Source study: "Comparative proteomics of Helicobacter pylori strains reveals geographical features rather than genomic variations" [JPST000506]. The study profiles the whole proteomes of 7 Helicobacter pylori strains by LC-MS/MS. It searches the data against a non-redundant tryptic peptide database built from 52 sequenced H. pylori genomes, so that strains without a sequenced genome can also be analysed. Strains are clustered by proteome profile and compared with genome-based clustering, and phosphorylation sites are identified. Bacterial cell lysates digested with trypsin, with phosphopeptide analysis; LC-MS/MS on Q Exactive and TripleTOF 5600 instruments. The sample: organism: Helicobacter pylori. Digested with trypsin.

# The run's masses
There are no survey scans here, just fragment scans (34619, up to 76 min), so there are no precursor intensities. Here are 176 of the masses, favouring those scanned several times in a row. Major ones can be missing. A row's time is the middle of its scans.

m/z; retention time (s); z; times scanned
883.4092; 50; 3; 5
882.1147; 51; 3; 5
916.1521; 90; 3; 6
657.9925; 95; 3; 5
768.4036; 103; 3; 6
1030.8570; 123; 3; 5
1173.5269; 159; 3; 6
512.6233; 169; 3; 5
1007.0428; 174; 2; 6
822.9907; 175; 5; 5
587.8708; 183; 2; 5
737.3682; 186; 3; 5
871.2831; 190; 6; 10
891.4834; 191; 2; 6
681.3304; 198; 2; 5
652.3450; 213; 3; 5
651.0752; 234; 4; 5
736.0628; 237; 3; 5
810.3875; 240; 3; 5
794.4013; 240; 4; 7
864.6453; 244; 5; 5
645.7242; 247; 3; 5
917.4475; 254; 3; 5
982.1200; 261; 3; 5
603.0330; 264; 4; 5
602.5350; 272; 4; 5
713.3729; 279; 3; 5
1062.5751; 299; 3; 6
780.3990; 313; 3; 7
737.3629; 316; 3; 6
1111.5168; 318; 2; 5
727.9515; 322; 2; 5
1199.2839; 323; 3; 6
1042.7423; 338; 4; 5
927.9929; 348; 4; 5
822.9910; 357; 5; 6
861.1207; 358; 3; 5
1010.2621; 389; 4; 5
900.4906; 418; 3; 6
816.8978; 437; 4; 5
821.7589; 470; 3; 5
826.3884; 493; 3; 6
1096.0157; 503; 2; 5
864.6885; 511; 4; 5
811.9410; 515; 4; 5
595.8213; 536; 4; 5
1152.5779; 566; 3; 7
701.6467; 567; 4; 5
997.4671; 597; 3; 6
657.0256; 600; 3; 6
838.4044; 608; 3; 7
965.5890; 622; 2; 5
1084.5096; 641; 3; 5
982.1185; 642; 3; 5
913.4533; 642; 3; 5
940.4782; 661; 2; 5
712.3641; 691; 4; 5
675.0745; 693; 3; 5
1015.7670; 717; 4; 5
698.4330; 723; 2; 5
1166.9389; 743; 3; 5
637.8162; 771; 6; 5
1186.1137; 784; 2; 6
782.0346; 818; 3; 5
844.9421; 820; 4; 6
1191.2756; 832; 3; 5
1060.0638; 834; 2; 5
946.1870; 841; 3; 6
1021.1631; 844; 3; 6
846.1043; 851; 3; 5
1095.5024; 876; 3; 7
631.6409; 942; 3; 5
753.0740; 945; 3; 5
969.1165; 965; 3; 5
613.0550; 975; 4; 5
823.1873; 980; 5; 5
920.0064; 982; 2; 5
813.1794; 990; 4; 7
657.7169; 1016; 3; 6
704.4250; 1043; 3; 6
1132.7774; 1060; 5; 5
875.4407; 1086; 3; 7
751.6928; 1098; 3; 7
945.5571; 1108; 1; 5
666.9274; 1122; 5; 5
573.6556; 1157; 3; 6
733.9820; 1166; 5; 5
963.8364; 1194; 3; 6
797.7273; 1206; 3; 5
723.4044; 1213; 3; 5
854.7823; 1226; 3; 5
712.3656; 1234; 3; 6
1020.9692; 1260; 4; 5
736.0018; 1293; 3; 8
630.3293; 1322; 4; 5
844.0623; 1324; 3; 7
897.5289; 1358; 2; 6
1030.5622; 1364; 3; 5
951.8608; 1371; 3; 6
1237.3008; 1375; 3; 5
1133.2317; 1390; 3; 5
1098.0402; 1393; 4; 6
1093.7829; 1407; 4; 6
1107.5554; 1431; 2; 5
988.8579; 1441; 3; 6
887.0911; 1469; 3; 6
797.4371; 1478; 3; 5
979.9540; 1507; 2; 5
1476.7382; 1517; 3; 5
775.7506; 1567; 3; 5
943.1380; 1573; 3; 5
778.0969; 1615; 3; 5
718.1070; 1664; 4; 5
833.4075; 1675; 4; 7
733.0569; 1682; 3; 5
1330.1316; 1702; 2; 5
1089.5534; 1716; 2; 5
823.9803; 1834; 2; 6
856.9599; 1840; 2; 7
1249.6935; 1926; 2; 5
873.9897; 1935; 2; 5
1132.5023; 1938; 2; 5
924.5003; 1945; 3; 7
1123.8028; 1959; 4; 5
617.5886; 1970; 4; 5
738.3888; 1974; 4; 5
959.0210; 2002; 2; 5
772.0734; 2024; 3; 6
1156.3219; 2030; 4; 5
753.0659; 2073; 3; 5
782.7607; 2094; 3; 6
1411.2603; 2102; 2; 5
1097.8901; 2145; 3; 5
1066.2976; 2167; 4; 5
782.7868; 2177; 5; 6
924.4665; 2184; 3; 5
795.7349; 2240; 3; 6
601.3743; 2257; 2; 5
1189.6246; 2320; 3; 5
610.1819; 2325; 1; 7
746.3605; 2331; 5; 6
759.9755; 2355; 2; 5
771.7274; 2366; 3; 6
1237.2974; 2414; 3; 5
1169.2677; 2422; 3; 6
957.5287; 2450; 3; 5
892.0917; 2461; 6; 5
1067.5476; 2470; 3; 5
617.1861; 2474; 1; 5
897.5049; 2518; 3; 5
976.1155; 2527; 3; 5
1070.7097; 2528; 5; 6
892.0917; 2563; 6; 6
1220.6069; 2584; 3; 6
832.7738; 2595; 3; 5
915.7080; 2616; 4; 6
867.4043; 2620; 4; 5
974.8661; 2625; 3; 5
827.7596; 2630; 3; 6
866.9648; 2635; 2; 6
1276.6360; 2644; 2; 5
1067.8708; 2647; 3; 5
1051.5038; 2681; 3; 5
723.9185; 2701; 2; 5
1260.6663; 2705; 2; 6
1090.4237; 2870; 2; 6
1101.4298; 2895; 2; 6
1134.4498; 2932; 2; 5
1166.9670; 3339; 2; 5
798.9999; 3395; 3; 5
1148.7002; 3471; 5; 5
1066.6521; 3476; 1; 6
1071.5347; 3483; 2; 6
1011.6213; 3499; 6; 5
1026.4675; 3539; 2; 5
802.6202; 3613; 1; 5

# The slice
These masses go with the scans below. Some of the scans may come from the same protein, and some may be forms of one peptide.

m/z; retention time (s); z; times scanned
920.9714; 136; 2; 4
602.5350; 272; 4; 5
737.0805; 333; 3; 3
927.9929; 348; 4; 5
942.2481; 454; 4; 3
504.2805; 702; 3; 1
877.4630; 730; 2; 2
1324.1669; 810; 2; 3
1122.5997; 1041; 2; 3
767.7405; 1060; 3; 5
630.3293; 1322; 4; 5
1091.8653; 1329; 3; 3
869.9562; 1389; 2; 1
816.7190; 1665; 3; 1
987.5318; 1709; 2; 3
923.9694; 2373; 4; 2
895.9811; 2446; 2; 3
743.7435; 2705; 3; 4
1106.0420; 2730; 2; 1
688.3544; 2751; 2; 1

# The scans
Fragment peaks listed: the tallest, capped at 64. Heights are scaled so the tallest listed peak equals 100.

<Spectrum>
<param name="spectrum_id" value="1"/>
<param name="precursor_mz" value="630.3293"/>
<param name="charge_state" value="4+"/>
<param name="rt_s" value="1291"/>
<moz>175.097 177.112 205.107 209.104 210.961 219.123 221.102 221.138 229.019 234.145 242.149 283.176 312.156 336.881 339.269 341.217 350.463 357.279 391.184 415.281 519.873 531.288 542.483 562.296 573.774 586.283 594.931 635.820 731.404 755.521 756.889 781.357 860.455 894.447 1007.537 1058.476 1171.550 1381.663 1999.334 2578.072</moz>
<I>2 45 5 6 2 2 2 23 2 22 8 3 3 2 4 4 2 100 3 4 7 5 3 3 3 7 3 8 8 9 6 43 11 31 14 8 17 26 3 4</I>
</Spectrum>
Fragment annotation:
- y2 +SK, 234.15
- y9, 1058.48
- y10 +L, 1171.55
- y10 2+, 586.28
- y11 2+ +V, 635.82
- b2 +AH, 209.10
- b7, 781.36
- b7 2+, 391.18
- b8 +L, 894.45
- b9 +L, 1007.54
- y12-NH3, 1381.66
- y15-H2O 2+, 860.46
- int(LQ), 242.15
- int(PDV), 312.16
- int(NLL), 341.22
Peptide: AHPDVFNLLLQVLDEGH(cam)LTDSK
Estimated probability: 0.25
Protein: Chaperone protein ClpB (clpB, P71404), if the peptide is right

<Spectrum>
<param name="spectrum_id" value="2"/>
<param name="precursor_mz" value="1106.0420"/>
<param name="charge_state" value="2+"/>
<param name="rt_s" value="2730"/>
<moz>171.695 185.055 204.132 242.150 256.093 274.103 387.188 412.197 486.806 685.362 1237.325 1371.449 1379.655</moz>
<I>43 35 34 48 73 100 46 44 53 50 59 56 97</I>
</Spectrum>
Fragment annotation:
- y13, 1379.66
- b3 +DSA, 274.10
- b4 +L, 387.19
- b7 +IGQ, 685.36
- b2-H2O, 185.06
- b3-H2O, 256.09
Peptide: DSALIGQFGVGFYSAFM(ox)VASK
Estimated probability: 0.60
Protein: Chaperone protein HtpG (htpG, P56116), if the peptide is right

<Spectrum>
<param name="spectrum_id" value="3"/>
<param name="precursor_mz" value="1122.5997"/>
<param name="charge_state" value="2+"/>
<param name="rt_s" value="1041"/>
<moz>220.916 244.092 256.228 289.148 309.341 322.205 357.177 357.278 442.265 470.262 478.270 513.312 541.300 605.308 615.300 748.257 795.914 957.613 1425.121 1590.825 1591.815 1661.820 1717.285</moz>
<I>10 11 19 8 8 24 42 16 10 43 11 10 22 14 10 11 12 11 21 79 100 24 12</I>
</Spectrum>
Fragment annotation:
- y5, 605.31
- y14, 1590.83
- y14 2+, 795.91
- b3 +GGE, 244.09
- b4 +I, 357.18
- b5 +L, 470.26
- a5, 442.27
- y14 isotope, 1591.82
Peptide: GGEILIAPSDAFLELISHYAK
Estimated probability: 0.90
Protein: Dihydroorotase (EGM89_03305, A0AB74KLT3)

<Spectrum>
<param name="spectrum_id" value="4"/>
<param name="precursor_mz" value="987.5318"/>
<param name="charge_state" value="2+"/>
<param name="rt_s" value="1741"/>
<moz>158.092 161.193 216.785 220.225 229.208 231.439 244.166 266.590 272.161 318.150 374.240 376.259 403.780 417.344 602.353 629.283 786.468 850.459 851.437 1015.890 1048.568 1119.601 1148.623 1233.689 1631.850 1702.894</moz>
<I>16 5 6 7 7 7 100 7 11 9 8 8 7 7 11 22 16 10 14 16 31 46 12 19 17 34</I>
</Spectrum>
Fragment annotation: -
Peptide: unassigned

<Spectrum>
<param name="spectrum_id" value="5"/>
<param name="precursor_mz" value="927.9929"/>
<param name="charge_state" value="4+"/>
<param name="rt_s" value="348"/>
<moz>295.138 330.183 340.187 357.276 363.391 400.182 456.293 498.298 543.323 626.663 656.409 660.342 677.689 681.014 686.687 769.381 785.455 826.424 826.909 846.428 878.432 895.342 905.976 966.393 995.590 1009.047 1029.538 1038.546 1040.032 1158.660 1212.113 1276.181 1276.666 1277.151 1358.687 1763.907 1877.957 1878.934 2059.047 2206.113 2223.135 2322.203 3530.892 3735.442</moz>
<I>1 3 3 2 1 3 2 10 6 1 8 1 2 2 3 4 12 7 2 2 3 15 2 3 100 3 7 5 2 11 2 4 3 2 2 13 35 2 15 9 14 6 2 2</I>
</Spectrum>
Fragment annotation:
- y4, 456.29
- y5 +S, 543.32
- y6 +I, 656.41
- y7 +E, 785.46
- y9 +PI, 995.59
- y10 +Y, 1158.66
- b5, 498.30
- b13 2+, 769.38
- b15 +LI, 1763.91
- b16 +N, 1877.96
- b16 3+, 626.66
- b18 2+ +PT, 1038.55
- b19 +F, 2223.14
- b20 +V, 2322.20
- b21 2+ +T, 1212.11
- b18-NH3, 2059.05
- b18-H2O 2+, 1029.54
- b19-NH3, 2206.11
- int(PIE), 340.19
Peptide: LLAEAFDHFVEHQLINPTFVTQYPIEISPLAR
Estimated probability: 0.90
Protein: Lysine--tRNA ligase (lysS, P56126)

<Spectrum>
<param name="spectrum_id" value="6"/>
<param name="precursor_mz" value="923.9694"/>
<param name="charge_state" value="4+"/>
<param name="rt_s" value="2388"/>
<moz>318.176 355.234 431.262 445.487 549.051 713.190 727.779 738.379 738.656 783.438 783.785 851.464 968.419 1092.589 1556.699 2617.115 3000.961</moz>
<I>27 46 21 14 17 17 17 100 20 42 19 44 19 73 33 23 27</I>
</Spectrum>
Fragment annotation:
- y3 +GNK, 318.18
- y4 +I, 431.26
- y7 +GSY, 738.38
- y8 +L, 851.46
- b3 +LIQ, 355.23
- b17, 1556.70
Peptide: LIQPNNGGSGGSNESSGFGLGSAILGSAAGAILGSYIGNK
Estimated probability: 0.60
Protein: a variant or close relative of UPF0323 lipoprotein HP_0232 (HP_0232, O25018), if the peptide is right

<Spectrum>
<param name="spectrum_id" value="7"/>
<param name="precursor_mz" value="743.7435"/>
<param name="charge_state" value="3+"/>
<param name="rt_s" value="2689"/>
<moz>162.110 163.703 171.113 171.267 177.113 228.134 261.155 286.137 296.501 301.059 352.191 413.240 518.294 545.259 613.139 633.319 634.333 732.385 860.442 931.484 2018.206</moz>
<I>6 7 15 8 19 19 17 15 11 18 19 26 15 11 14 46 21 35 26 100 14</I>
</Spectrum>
Fragment annotation:
- y3 +GGK, 261.16
- y6 +ASV, 518.29
- y7 +D, 633.32
- y8 +V, 732.39
- y9 +Q, 860.44
- y10 +A, 931.48
- b2 +GI, 171.11
- b3 +D, 286.14
- int(IN), 228.13
- int(IPTT), 413.24
Peptide: GIDFINIPTTLLAQVDASVGGK
Estimated probability: 0.90
Protein: 3-dehydroquinate synthase (aroB, P56081)

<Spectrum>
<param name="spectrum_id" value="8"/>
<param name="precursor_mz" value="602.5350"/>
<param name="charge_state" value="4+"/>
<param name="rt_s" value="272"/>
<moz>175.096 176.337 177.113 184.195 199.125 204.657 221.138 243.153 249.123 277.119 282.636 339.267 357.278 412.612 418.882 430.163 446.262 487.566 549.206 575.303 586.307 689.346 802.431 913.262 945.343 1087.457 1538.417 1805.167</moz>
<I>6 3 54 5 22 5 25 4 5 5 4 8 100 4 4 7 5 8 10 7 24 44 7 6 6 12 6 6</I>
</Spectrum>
Fragment annotation:
- y4, 446.26
- y5 +E, 575.30
- y6 +N, 689.35
- y7 +I, 802.43
- b9, 1087.46
Peptide: DM(ox)TIAHLC(cam)EIFEEINEDALK
Estimated probability: 0.90
Protein: 2-oxoacid:ferredoxin oxidoreductase subunit alpha (HGK51_05280, A0ABD7CCW7)

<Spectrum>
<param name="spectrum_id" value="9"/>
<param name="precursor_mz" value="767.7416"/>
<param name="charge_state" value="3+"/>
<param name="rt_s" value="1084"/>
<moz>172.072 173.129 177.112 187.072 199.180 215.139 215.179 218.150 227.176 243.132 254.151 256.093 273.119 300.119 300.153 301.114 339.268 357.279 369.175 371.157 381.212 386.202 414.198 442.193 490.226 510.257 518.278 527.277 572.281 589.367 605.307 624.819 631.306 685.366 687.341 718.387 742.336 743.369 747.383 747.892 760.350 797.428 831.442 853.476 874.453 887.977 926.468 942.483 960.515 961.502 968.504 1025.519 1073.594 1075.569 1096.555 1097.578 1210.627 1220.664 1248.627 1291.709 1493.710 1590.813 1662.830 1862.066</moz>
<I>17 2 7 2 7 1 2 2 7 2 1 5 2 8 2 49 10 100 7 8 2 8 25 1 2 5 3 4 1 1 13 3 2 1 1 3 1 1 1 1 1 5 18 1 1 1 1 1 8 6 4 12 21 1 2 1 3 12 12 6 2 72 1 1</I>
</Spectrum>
Relative to scan 3, the neutral mass is about 57.02 Da heavier. The peaks in common include scan 3's y5 and y14. Moved by the same mass: that scan's b3 to 301.11, b4 to 414.20, b5 to 527.28.
Fragment annotation:
- y2 +AK, 218.15
- y3 +Y, 381.21
- y4 +H, 518.28
- y5 +S, 605.31
- y6 +I, 718.39
- y8 +EL, 960.52
- y9 +L, 1073.59
- y10 +F, 1220.66
- y11 +A, 1291.71
- y13 2+ +SD, 747.38
- y14 +P, 1590.81
- y16 2+ +IA, 887.98
- b2 +(cam)-GG, 172.07
- b3 +E, 301.11
- b4 +I, 414.20
- b5 +L, 527.28
- a3, 273.12
- a4, 386.20
- int(GE), 187.07
- int(IL-CO), 199.18
- int(EI-CO), 215.14
- int(IL), 227.18
- int(EI), 243.13
- int(PSD), 300.12
- int(GEI), 300.15
- int(APSD), 371.16
- int(PSDAFL), 631.31
Peptide: (cam)-GGEILIAPSDAFLELISHYAK
Estimated probability: 0.70
Protein: Dihydroorotase (EGM89_03305, A0AB74KLT3), if the peptide is right

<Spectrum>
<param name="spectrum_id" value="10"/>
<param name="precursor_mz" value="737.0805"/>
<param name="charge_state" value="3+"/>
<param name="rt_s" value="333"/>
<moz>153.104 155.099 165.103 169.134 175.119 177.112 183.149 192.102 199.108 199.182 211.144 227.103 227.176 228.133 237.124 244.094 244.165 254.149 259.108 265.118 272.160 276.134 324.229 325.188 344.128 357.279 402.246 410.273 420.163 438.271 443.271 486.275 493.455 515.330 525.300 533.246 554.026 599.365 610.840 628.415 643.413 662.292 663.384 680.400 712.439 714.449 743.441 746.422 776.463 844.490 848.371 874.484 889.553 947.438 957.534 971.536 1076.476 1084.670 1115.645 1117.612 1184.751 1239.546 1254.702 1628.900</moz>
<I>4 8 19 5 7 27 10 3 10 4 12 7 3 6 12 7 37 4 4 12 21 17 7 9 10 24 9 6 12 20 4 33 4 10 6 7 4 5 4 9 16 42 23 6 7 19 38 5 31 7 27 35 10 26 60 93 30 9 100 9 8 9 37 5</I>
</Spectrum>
Fragment annotation:
- y1 +R, 175.12
- y5, 643.41
- y6 +A, 714.45
- y8 +NE, 957.53
- y11 +PSI, 1254.70
- b2 +FQ, 276.13
- b4 +PI, 486.28
- b6 +LL, 712.44
- b2-NH3, 259.11
Peptide: FQPILLNEPSINEALQ(deam)ILR
Estimated probability: 0.90
Protein: Chaperone protein ClpB (clpB, P71404)

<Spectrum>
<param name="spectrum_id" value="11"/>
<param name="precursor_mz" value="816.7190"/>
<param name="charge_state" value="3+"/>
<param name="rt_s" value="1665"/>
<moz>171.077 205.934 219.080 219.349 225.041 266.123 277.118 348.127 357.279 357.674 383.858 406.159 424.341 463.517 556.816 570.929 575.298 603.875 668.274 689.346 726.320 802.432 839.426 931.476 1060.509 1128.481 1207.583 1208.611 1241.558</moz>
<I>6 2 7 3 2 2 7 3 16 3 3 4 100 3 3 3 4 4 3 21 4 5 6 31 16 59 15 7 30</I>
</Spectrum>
Fragment annotation:
- y5, 575.30
- y6 +N, 689.35
- y7 +I, 802.43
- y8 +E, 931.48
- y9 +E, 1060.51
- y10 +F, 1207.58
- b3 +DMT, 348.13
- b6 +IAH(cam), 726.32
- b9 +LC(cam)E, 1128.48
- b10 +I, 1241.56
- a2, 219.08
- int(AH(cam)), 266.12
- int(FE), 277.12
- int(FEE), 406.16
Peptide: DMTIAH(cam)LC(cam)EIFEEINEDALK
Estimated probability: 0.30
Other contenders: (cam)-DMTIAHLC(cam)EIFEEINEDALK - 0.05
The peaks do not settle the modification site.
Protein: 2-oxoacid:ferredoxin oxidoreductase subunit alpha (HGK51_05280, A0ABD7CCW7), if the peptide is right

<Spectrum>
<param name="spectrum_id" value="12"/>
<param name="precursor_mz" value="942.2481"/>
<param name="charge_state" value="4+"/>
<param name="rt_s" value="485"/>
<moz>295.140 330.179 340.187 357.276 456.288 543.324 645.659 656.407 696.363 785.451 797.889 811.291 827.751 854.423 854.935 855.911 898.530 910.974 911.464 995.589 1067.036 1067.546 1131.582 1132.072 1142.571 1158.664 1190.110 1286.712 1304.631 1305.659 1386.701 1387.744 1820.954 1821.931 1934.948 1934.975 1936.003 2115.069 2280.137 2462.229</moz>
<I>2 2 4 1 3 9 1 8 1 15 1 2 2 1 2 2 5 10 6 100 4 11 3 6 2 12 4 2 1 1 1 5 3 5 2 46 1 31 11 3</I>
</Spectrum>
Fragment annotation:
- y4, 456.29
- y5 +S, 543.32
- y6 +I, 656.41
- y7 +E, 785.45
- y8 +I, 898.53
- y9 +P, 995.59
- y10 +Y, 1158.66
- y11 +Q, 1286.71
- y12 +T, 1387.74
- b13 2+, 797.89
- b14 2+ +L, 854.42
- b15 +I, 1820.95
- b15 2+, 910.97
- b16 +N, 1934.98
- b16 3+, 645.66
- b18 2+ +PT, 1067.04
- b19 +F, 2280.14
- b20 2+ +V, 1190.11
- b18-H2O, 2115.07
- b19-H2O 2+, 1131.58
- b19-NH3 2+, 1132.07
- b21-H2O, 2462.23
- int(PIE), 340.19
Peptide: (cam)-LLAEAFDHFVEHQLINPTFVTQYPIEISPLAR
Estimated probability: 0.10
Other contenders: LLAEAFDH(cam)FVEHQLINPTFVTQYPIEISPLAR - 0.10; LLAEAFDHFVEH(cam)QLINPTFVTQYPIEISPLAR - 0.10
The peaks do not settle the modification site.
Protein: Lysine--tRNA ligase (lysS, P56126), if the peptide is right

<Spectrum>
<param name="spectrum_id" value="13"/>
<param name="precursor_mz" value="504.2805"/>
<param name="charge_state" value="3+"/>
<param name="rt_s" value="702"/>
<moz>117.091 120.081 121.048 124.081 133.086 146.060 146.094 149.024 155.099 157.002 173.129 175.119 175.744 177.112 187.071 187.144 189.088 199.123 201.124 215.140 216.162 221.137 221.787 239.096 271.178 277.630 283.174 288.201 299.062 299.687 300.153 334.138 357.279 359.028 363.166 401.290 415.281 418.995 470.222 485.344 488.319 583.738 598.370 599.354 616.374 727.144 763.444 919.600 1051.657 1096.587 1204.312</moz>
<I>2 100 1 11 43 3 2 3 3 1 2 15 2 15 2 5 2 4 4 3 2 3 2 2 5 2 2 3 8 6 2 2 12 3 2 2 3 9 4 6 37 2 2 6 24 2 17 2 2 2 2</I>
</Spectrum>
Fragment annotation:
- y1 +R, 175.12
- y2 +L, 288.20
- y3 +I, 401.29
- y4 +S, 488.32
- y5 +Q, 616.37
- y6 +F, 763.44
- y9 +DAF, 1096.59
- b2 +IS, 201.12
- y2-NH3, 271.18
- y5-H2O, 598.37
- y5-NH3, 599.35
- y5-H2O 2+, 299.69
- a2, 173.13
- int(DA), 187.07
- int(TI-CO), 187.14
- int(ST), 189.09
- int(TI), 215.14
- int(IDA), 300.15
- int(DAF), 334.14
- int(FQS), 363.17
- imm(F), 120.08
Peptide: ISTIDAFFQSILR
Estimated probability: 0.99
Protein: DNA 3'-5' helicase (F7218_02680, A0A7K1NZC2)

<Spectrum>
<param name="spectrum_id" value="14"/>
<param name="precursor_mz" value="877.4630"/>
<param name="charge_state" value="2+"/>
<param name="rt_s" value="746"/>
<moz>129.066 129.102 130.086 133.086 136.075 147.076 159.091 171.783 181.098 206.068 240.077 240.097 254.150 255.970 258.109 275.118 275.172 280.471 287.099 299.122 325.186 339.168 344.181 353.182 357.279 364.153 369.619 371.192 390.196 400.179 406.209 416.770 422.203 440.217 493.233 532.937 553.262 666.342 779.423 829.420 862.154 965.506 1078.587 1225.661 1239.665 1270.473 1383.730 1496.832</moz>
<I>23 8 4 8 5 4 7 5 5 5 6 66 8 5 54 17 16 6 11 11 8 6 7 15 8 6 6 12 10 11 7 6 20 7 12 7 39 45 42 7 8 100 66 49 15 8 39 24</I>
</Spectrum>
Fragment annotation:
- y3 +GAK, 275.17
- y4 +D, 390.20
- y5 +Y, 553.26
- y6 +L, 666.34
- y7 +L, 779.42
- y8 +W, 965.51
- y9 +I, 1078.59
- y10 +F, 1225.66
- y12 +SA, 1383.73
- y13 +L, 1496.83
- b2 +EQ, 258.11
- b3 +L, 371.19
- y1-H2O, 129.10
- y1-NH3, 130.09
- b2-H2O, 240.10
- b3-H2O, 353.18
- b4-H2O, 440.22
- int(GA), 129.07
- imm(Y), 136.08
- imm(W), 159.09
Peptide: EQLSAFIWLLYDGAK
Estimated probability: 0.99
Protein: Chaperone protein HtpG (htpG, P56116)

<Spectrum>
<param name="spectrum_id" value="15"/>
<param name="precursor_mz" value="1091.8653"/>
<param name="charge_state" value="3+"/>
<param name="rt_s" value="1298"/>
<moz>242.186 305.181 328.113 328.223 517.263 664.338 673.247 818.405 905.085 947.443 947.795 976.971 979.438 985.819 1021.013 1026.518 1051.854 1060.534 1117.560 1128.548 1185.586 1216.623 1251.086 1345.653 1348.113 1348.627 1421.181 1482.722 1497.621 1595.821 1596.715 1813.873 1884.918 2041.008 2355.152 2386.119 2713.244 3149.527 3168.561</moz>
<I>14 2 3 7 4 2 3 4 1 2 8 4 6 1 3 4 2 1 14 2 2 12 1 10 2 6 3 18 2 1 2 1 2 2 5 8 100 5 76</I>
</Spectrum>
Fragment annotation: -
Peptide: no reliable match

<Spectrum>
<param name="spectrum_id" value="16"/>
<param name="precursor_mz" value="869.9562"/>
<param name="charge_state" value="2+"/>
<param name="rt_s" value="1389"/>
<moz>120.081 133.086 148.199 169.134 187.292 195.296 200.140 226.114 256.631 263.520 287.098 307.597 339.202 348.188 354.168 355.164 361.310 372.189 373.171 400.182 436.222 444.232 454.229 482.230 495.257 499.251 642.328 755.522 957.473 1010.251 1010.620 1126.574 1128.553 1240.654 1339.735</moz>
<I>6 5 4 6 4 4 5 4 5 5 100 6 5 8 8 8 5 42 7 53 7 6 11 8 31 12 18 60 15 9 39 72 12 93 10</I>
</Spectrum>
Fragment annotation:
- y8, 957.47
- y11 +IGL, 1240.65
- y12 +V, 1339.74
- b3 +DGN, 287.10
- b4 +L, 400.18
- b5 +V, 499.25
- b5-NH3, 482.23
- a4, 372.19
- int(IFFS), 495.26
- imm(F), 120.08
Peptide: DGNLVIGLSNIFFSDK
Estimated probability: 0.90
Protein: a variant or close relative of DsbA family protein (EC518_00640, A0A0L0PMH8)

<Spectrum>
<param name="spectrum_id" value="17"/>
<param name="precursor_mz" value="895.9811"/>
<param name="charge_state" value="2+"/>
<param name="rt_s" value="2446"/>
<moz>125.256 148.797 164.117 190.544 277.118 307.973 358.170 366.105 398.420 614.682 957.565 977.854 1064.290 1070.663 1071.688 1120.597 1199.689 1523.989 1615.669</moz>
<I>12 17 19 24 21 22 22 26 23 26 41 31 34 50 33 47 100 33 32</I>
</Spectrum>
Fragment annotation:
- y8, 957.57
- y9 +L, 1070.66
- y10 +E, 1199.69
- b2 +EF, 277.12
Peptide: EFSDIELNLLDTILR
Estimated probability: 0.90
Protein: Flagellar motor switch protein FliM (AA973_02020, A0A1A9HC06)

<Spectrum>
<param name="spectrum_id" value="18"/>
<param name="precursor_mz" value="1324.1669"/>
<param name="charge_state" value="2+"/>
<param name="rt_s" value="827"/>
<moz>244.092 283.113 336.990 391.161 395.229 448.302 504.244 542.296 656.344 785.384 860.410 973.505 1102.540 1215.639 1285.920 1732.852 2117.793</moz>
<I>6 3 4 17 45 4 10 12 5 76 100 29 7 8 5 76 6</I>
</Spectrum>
Fragment annotation:
- y8, 860.41
- y9 +L, 973.51
- y10 +E, 1102.54
- y11 +I, 1215.64
- y16, 1732.85
- b4-NH3, 395.23
- b5-NH3, 542.30
- b6-NH3, 656.34
- b7-NH3, 785.38
- int(FNE), 391.16
Peptide: LNAIFNEIPADYAIELPSTNAENK
Estimated probability: 0.60
Protein: DsbA family protein (EC518_00640, A0A0L0PMH8), if the peptide is right

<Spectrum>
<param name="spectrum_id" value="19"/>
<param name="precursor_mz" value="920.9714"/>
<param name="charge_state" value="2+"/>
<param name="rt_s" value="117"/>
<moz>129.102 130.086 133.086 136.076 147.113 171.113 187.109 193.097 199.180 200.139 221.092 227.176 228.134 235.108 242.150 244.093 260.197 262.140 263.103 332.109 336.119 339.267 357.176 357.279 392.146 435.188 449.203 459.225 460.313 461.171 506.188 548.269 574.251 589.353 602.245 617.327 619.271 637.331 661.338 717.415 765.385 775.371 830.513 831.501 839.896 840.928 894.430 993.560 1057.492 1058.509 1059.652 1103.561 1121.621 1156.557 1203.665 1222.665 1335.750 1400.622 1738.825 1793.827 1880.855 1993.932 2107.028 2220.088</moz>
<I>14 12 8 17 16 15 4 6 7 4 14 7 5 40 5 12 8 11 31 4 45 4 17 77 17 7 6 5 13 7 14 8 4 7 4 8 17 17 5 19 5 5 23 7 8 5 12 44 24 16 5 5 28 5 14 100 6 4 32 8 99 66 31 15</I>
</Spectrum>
Fragment annotation:
- y1 +K, 147.11
- y2 +L, 260.20
- y4 +SL, 460.31
- y5 +E, 589.35
- y6 +Q, 717.42
- y8 +YL, 993.56
- y9 +Q, 1121.62
- y10 +T, 1222.67
- y11 +L, 1335.75
- b2 +DF, 263.10
- b3 +E, 392.15
- b4 +N, 506.19
- b5 +L, 619.27
- y1-H2O, 129.10
- y1-NH3, 130.09
- b5-NH3, 602.25
- a2, 235.11
- int(ENL), 357.18
- imm(Y), 136.08
Peptide: DFENLTQYLQESLLK
Estimated probability: 0.99
Protein: D,D-heptose 1,7-bisphosphate phosphatase (AM496_05995, A0ABD4B4T6)

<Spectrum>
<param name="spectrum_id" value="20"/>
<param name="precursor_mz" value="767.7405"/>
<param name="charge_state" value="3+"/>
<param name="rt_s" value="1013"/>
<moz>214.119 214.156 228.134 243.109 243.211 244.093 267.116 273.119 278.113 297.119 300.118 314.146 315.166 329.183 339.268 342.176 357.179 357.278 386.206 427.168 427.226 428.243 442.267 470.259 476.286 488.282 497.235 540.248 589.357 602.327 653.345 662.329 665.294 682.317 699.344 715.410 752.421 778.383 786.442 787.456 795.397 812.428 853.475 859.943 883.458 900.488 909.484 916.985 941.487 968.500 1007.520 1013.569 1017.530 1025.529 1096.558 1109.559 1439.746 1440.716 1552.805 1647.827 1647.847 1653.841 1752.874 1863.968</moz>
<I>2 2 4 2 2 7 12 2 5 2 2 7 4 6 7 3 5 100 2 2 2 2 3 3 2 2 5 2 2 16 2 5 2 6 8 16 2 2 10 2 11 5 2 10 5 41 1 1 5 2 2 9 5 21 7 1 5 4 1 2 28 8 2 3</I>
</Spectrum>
Fragment annotation:
- y4, 476.29
- y5 +I, 589.36
- y6 +Y, 752.42
- y7 +T, 853.48
- y8 +D, 968.50
- y9 +G, 1025.53
- y10 +A, 1096.56
- b3 +SLN, 315.17
- b4 +A, 386.21
- y9-H2O, 1007.52
Peptide: SLNAGFFGGIQLAGDTYISTLR
Estimated probability: 0.90
Protein: Adhesin (alpB, A0PAR7)

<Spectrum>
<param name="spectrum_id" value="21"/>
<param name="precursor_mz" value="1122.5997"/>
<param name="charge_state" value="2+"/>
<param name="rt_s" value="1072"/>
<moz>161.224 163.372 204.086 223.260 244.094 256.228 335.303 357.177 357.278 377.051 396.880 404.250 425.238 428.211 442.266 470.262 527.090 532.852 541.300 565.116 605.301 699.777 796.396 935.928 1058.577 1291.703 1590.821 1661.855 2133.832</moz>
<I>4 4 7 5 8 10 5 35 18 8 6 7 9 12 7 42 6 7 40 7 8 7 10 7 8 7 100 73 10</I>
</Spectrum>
Same precursor as scan 3. Recurring here: scan 3's b3, b4, b5, y5 and y14.
Fragment annotation:
- y5, 605.30
- y11, 1291.70
- y14 +PSD, 1590.82
- y15 +A, 1661.86
- b3 +GGE, 244.09
- b4 +I, 357.18
- b5 +L, 470.26
- a5, 442.27
Peptide: GGEILIAPSDAFLELISHYAK
Estimated probability: 0.90
Protein: Dihydroorotase (EGM89_03305, A0AB74KLT3)

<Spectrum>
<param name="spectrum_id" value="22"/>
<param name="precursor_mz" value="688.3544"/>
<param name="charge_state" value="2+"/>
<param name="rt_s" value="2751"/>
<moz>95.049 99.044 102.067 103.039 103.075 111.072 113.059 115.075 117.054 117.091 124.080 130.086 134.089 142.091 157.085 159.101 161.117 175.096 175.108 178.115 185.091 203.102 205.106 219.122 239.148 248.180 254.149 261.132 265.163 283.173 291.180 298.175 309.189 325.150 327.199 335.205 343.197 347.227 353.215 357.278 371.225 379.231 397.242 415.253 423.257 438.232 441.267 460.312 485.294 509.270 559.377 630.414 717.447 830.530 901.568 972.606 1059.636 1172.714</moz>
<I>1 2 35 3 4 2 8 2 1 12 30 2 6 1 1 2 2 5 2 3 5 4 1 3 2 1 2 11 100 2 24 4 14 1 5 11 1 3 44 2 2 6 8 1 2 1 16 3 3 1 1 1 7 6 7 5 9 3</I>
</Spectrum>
Fragment annotation: -
Peptide: not identified

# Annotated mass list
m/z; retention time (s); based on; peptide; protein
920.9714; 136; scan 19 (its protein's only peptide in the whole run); DFENLTQYLQESLLK; D,D-heptose 1,7-bisphosphate phosphatase (A0ABD4B4T6) (rests on one peptide)
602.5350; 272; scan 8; DM(ox)TIAHLC(cam)EIFEEINEDALK; 2-oxoacid:ferredoxin oxidoreductase subunit alpha (A0ABD7CCW7)
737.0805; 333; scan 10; FQPILLNEPSINEALQ(deam)ILR; clpB
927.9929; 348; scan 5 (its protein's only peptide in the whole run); LLAEAFDHFVEHQLINPTFVTQYPIEISPLAR; lysS (rests on one peptide)
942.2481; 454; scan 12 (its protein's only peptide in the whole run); (cam)-LLAEAFDHFVEHQLINPTFVTQYPIEISPLAR (only a guess); lysS, if the peptide is right (rests on one peptide)
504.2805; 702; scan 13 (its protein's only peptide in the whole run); ISTIDAFFQSILR; DNA 3'-5' helicase (A0A7K1NZC2) (rests on one peptide)
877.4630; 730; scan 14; EQLSAFIWLLYDGAK; htpG
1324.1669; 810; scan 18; LNAIFNEIPADYAIELPSTNAENK (uncertain); DsbA family protein (A0A0L0PMH8), if the peptide is right
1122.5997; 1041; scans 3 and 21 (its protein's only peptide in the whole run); GGEILIAPSDAFLELISHYAK; Dihydroorotase (A0AB74KLT3) (rests on one peptide)
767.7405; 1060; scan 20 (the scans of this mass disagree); SLNAGFFGGIQLAGDTYISTLR; alpB
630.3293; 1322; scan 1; AHPDVFNLLLQVLDEGH(cam)LTDSK (only a guess); clpB, if the peptide is right
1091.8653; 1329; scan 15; unlabelled; -
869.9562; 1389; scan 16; DGNLVIGLSNIFFSDK; a variant or close relative of DsbA family protein (A0A0L0PMH8)
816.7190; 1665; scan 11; DMTIAH(cam)LC(cam)EIFEEINEDALK (only a guess); 2-oxoacid:ferredoxin oxidoreductase subunit alpha (A0ABD7CCW7), if the peptide is right
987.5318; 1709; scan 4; unlabelled; -
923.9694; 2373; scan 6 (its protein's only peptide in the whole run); LIQPNNGGSGGSNESSGFGLGSAILGSAAGAILGSYIGNK (uncertain); a variant or close relative of HP_0232, if the peptide is right (rests on one peptide)
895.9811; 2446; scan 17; EFSDIELNLLDTILR; Flagellar motor switch protein FliM (A0A1A9HC06)
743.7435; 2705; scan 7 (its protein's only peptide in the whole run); GIDFINIPTTLLAQVDASVGGK; aroB (rests on one peptide)
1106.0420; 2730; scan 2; DSALIGQFGVGFYSAFM(ox)VASK (uncertain); htpG, if the peptide is right
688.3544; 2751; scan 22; unlabelled; -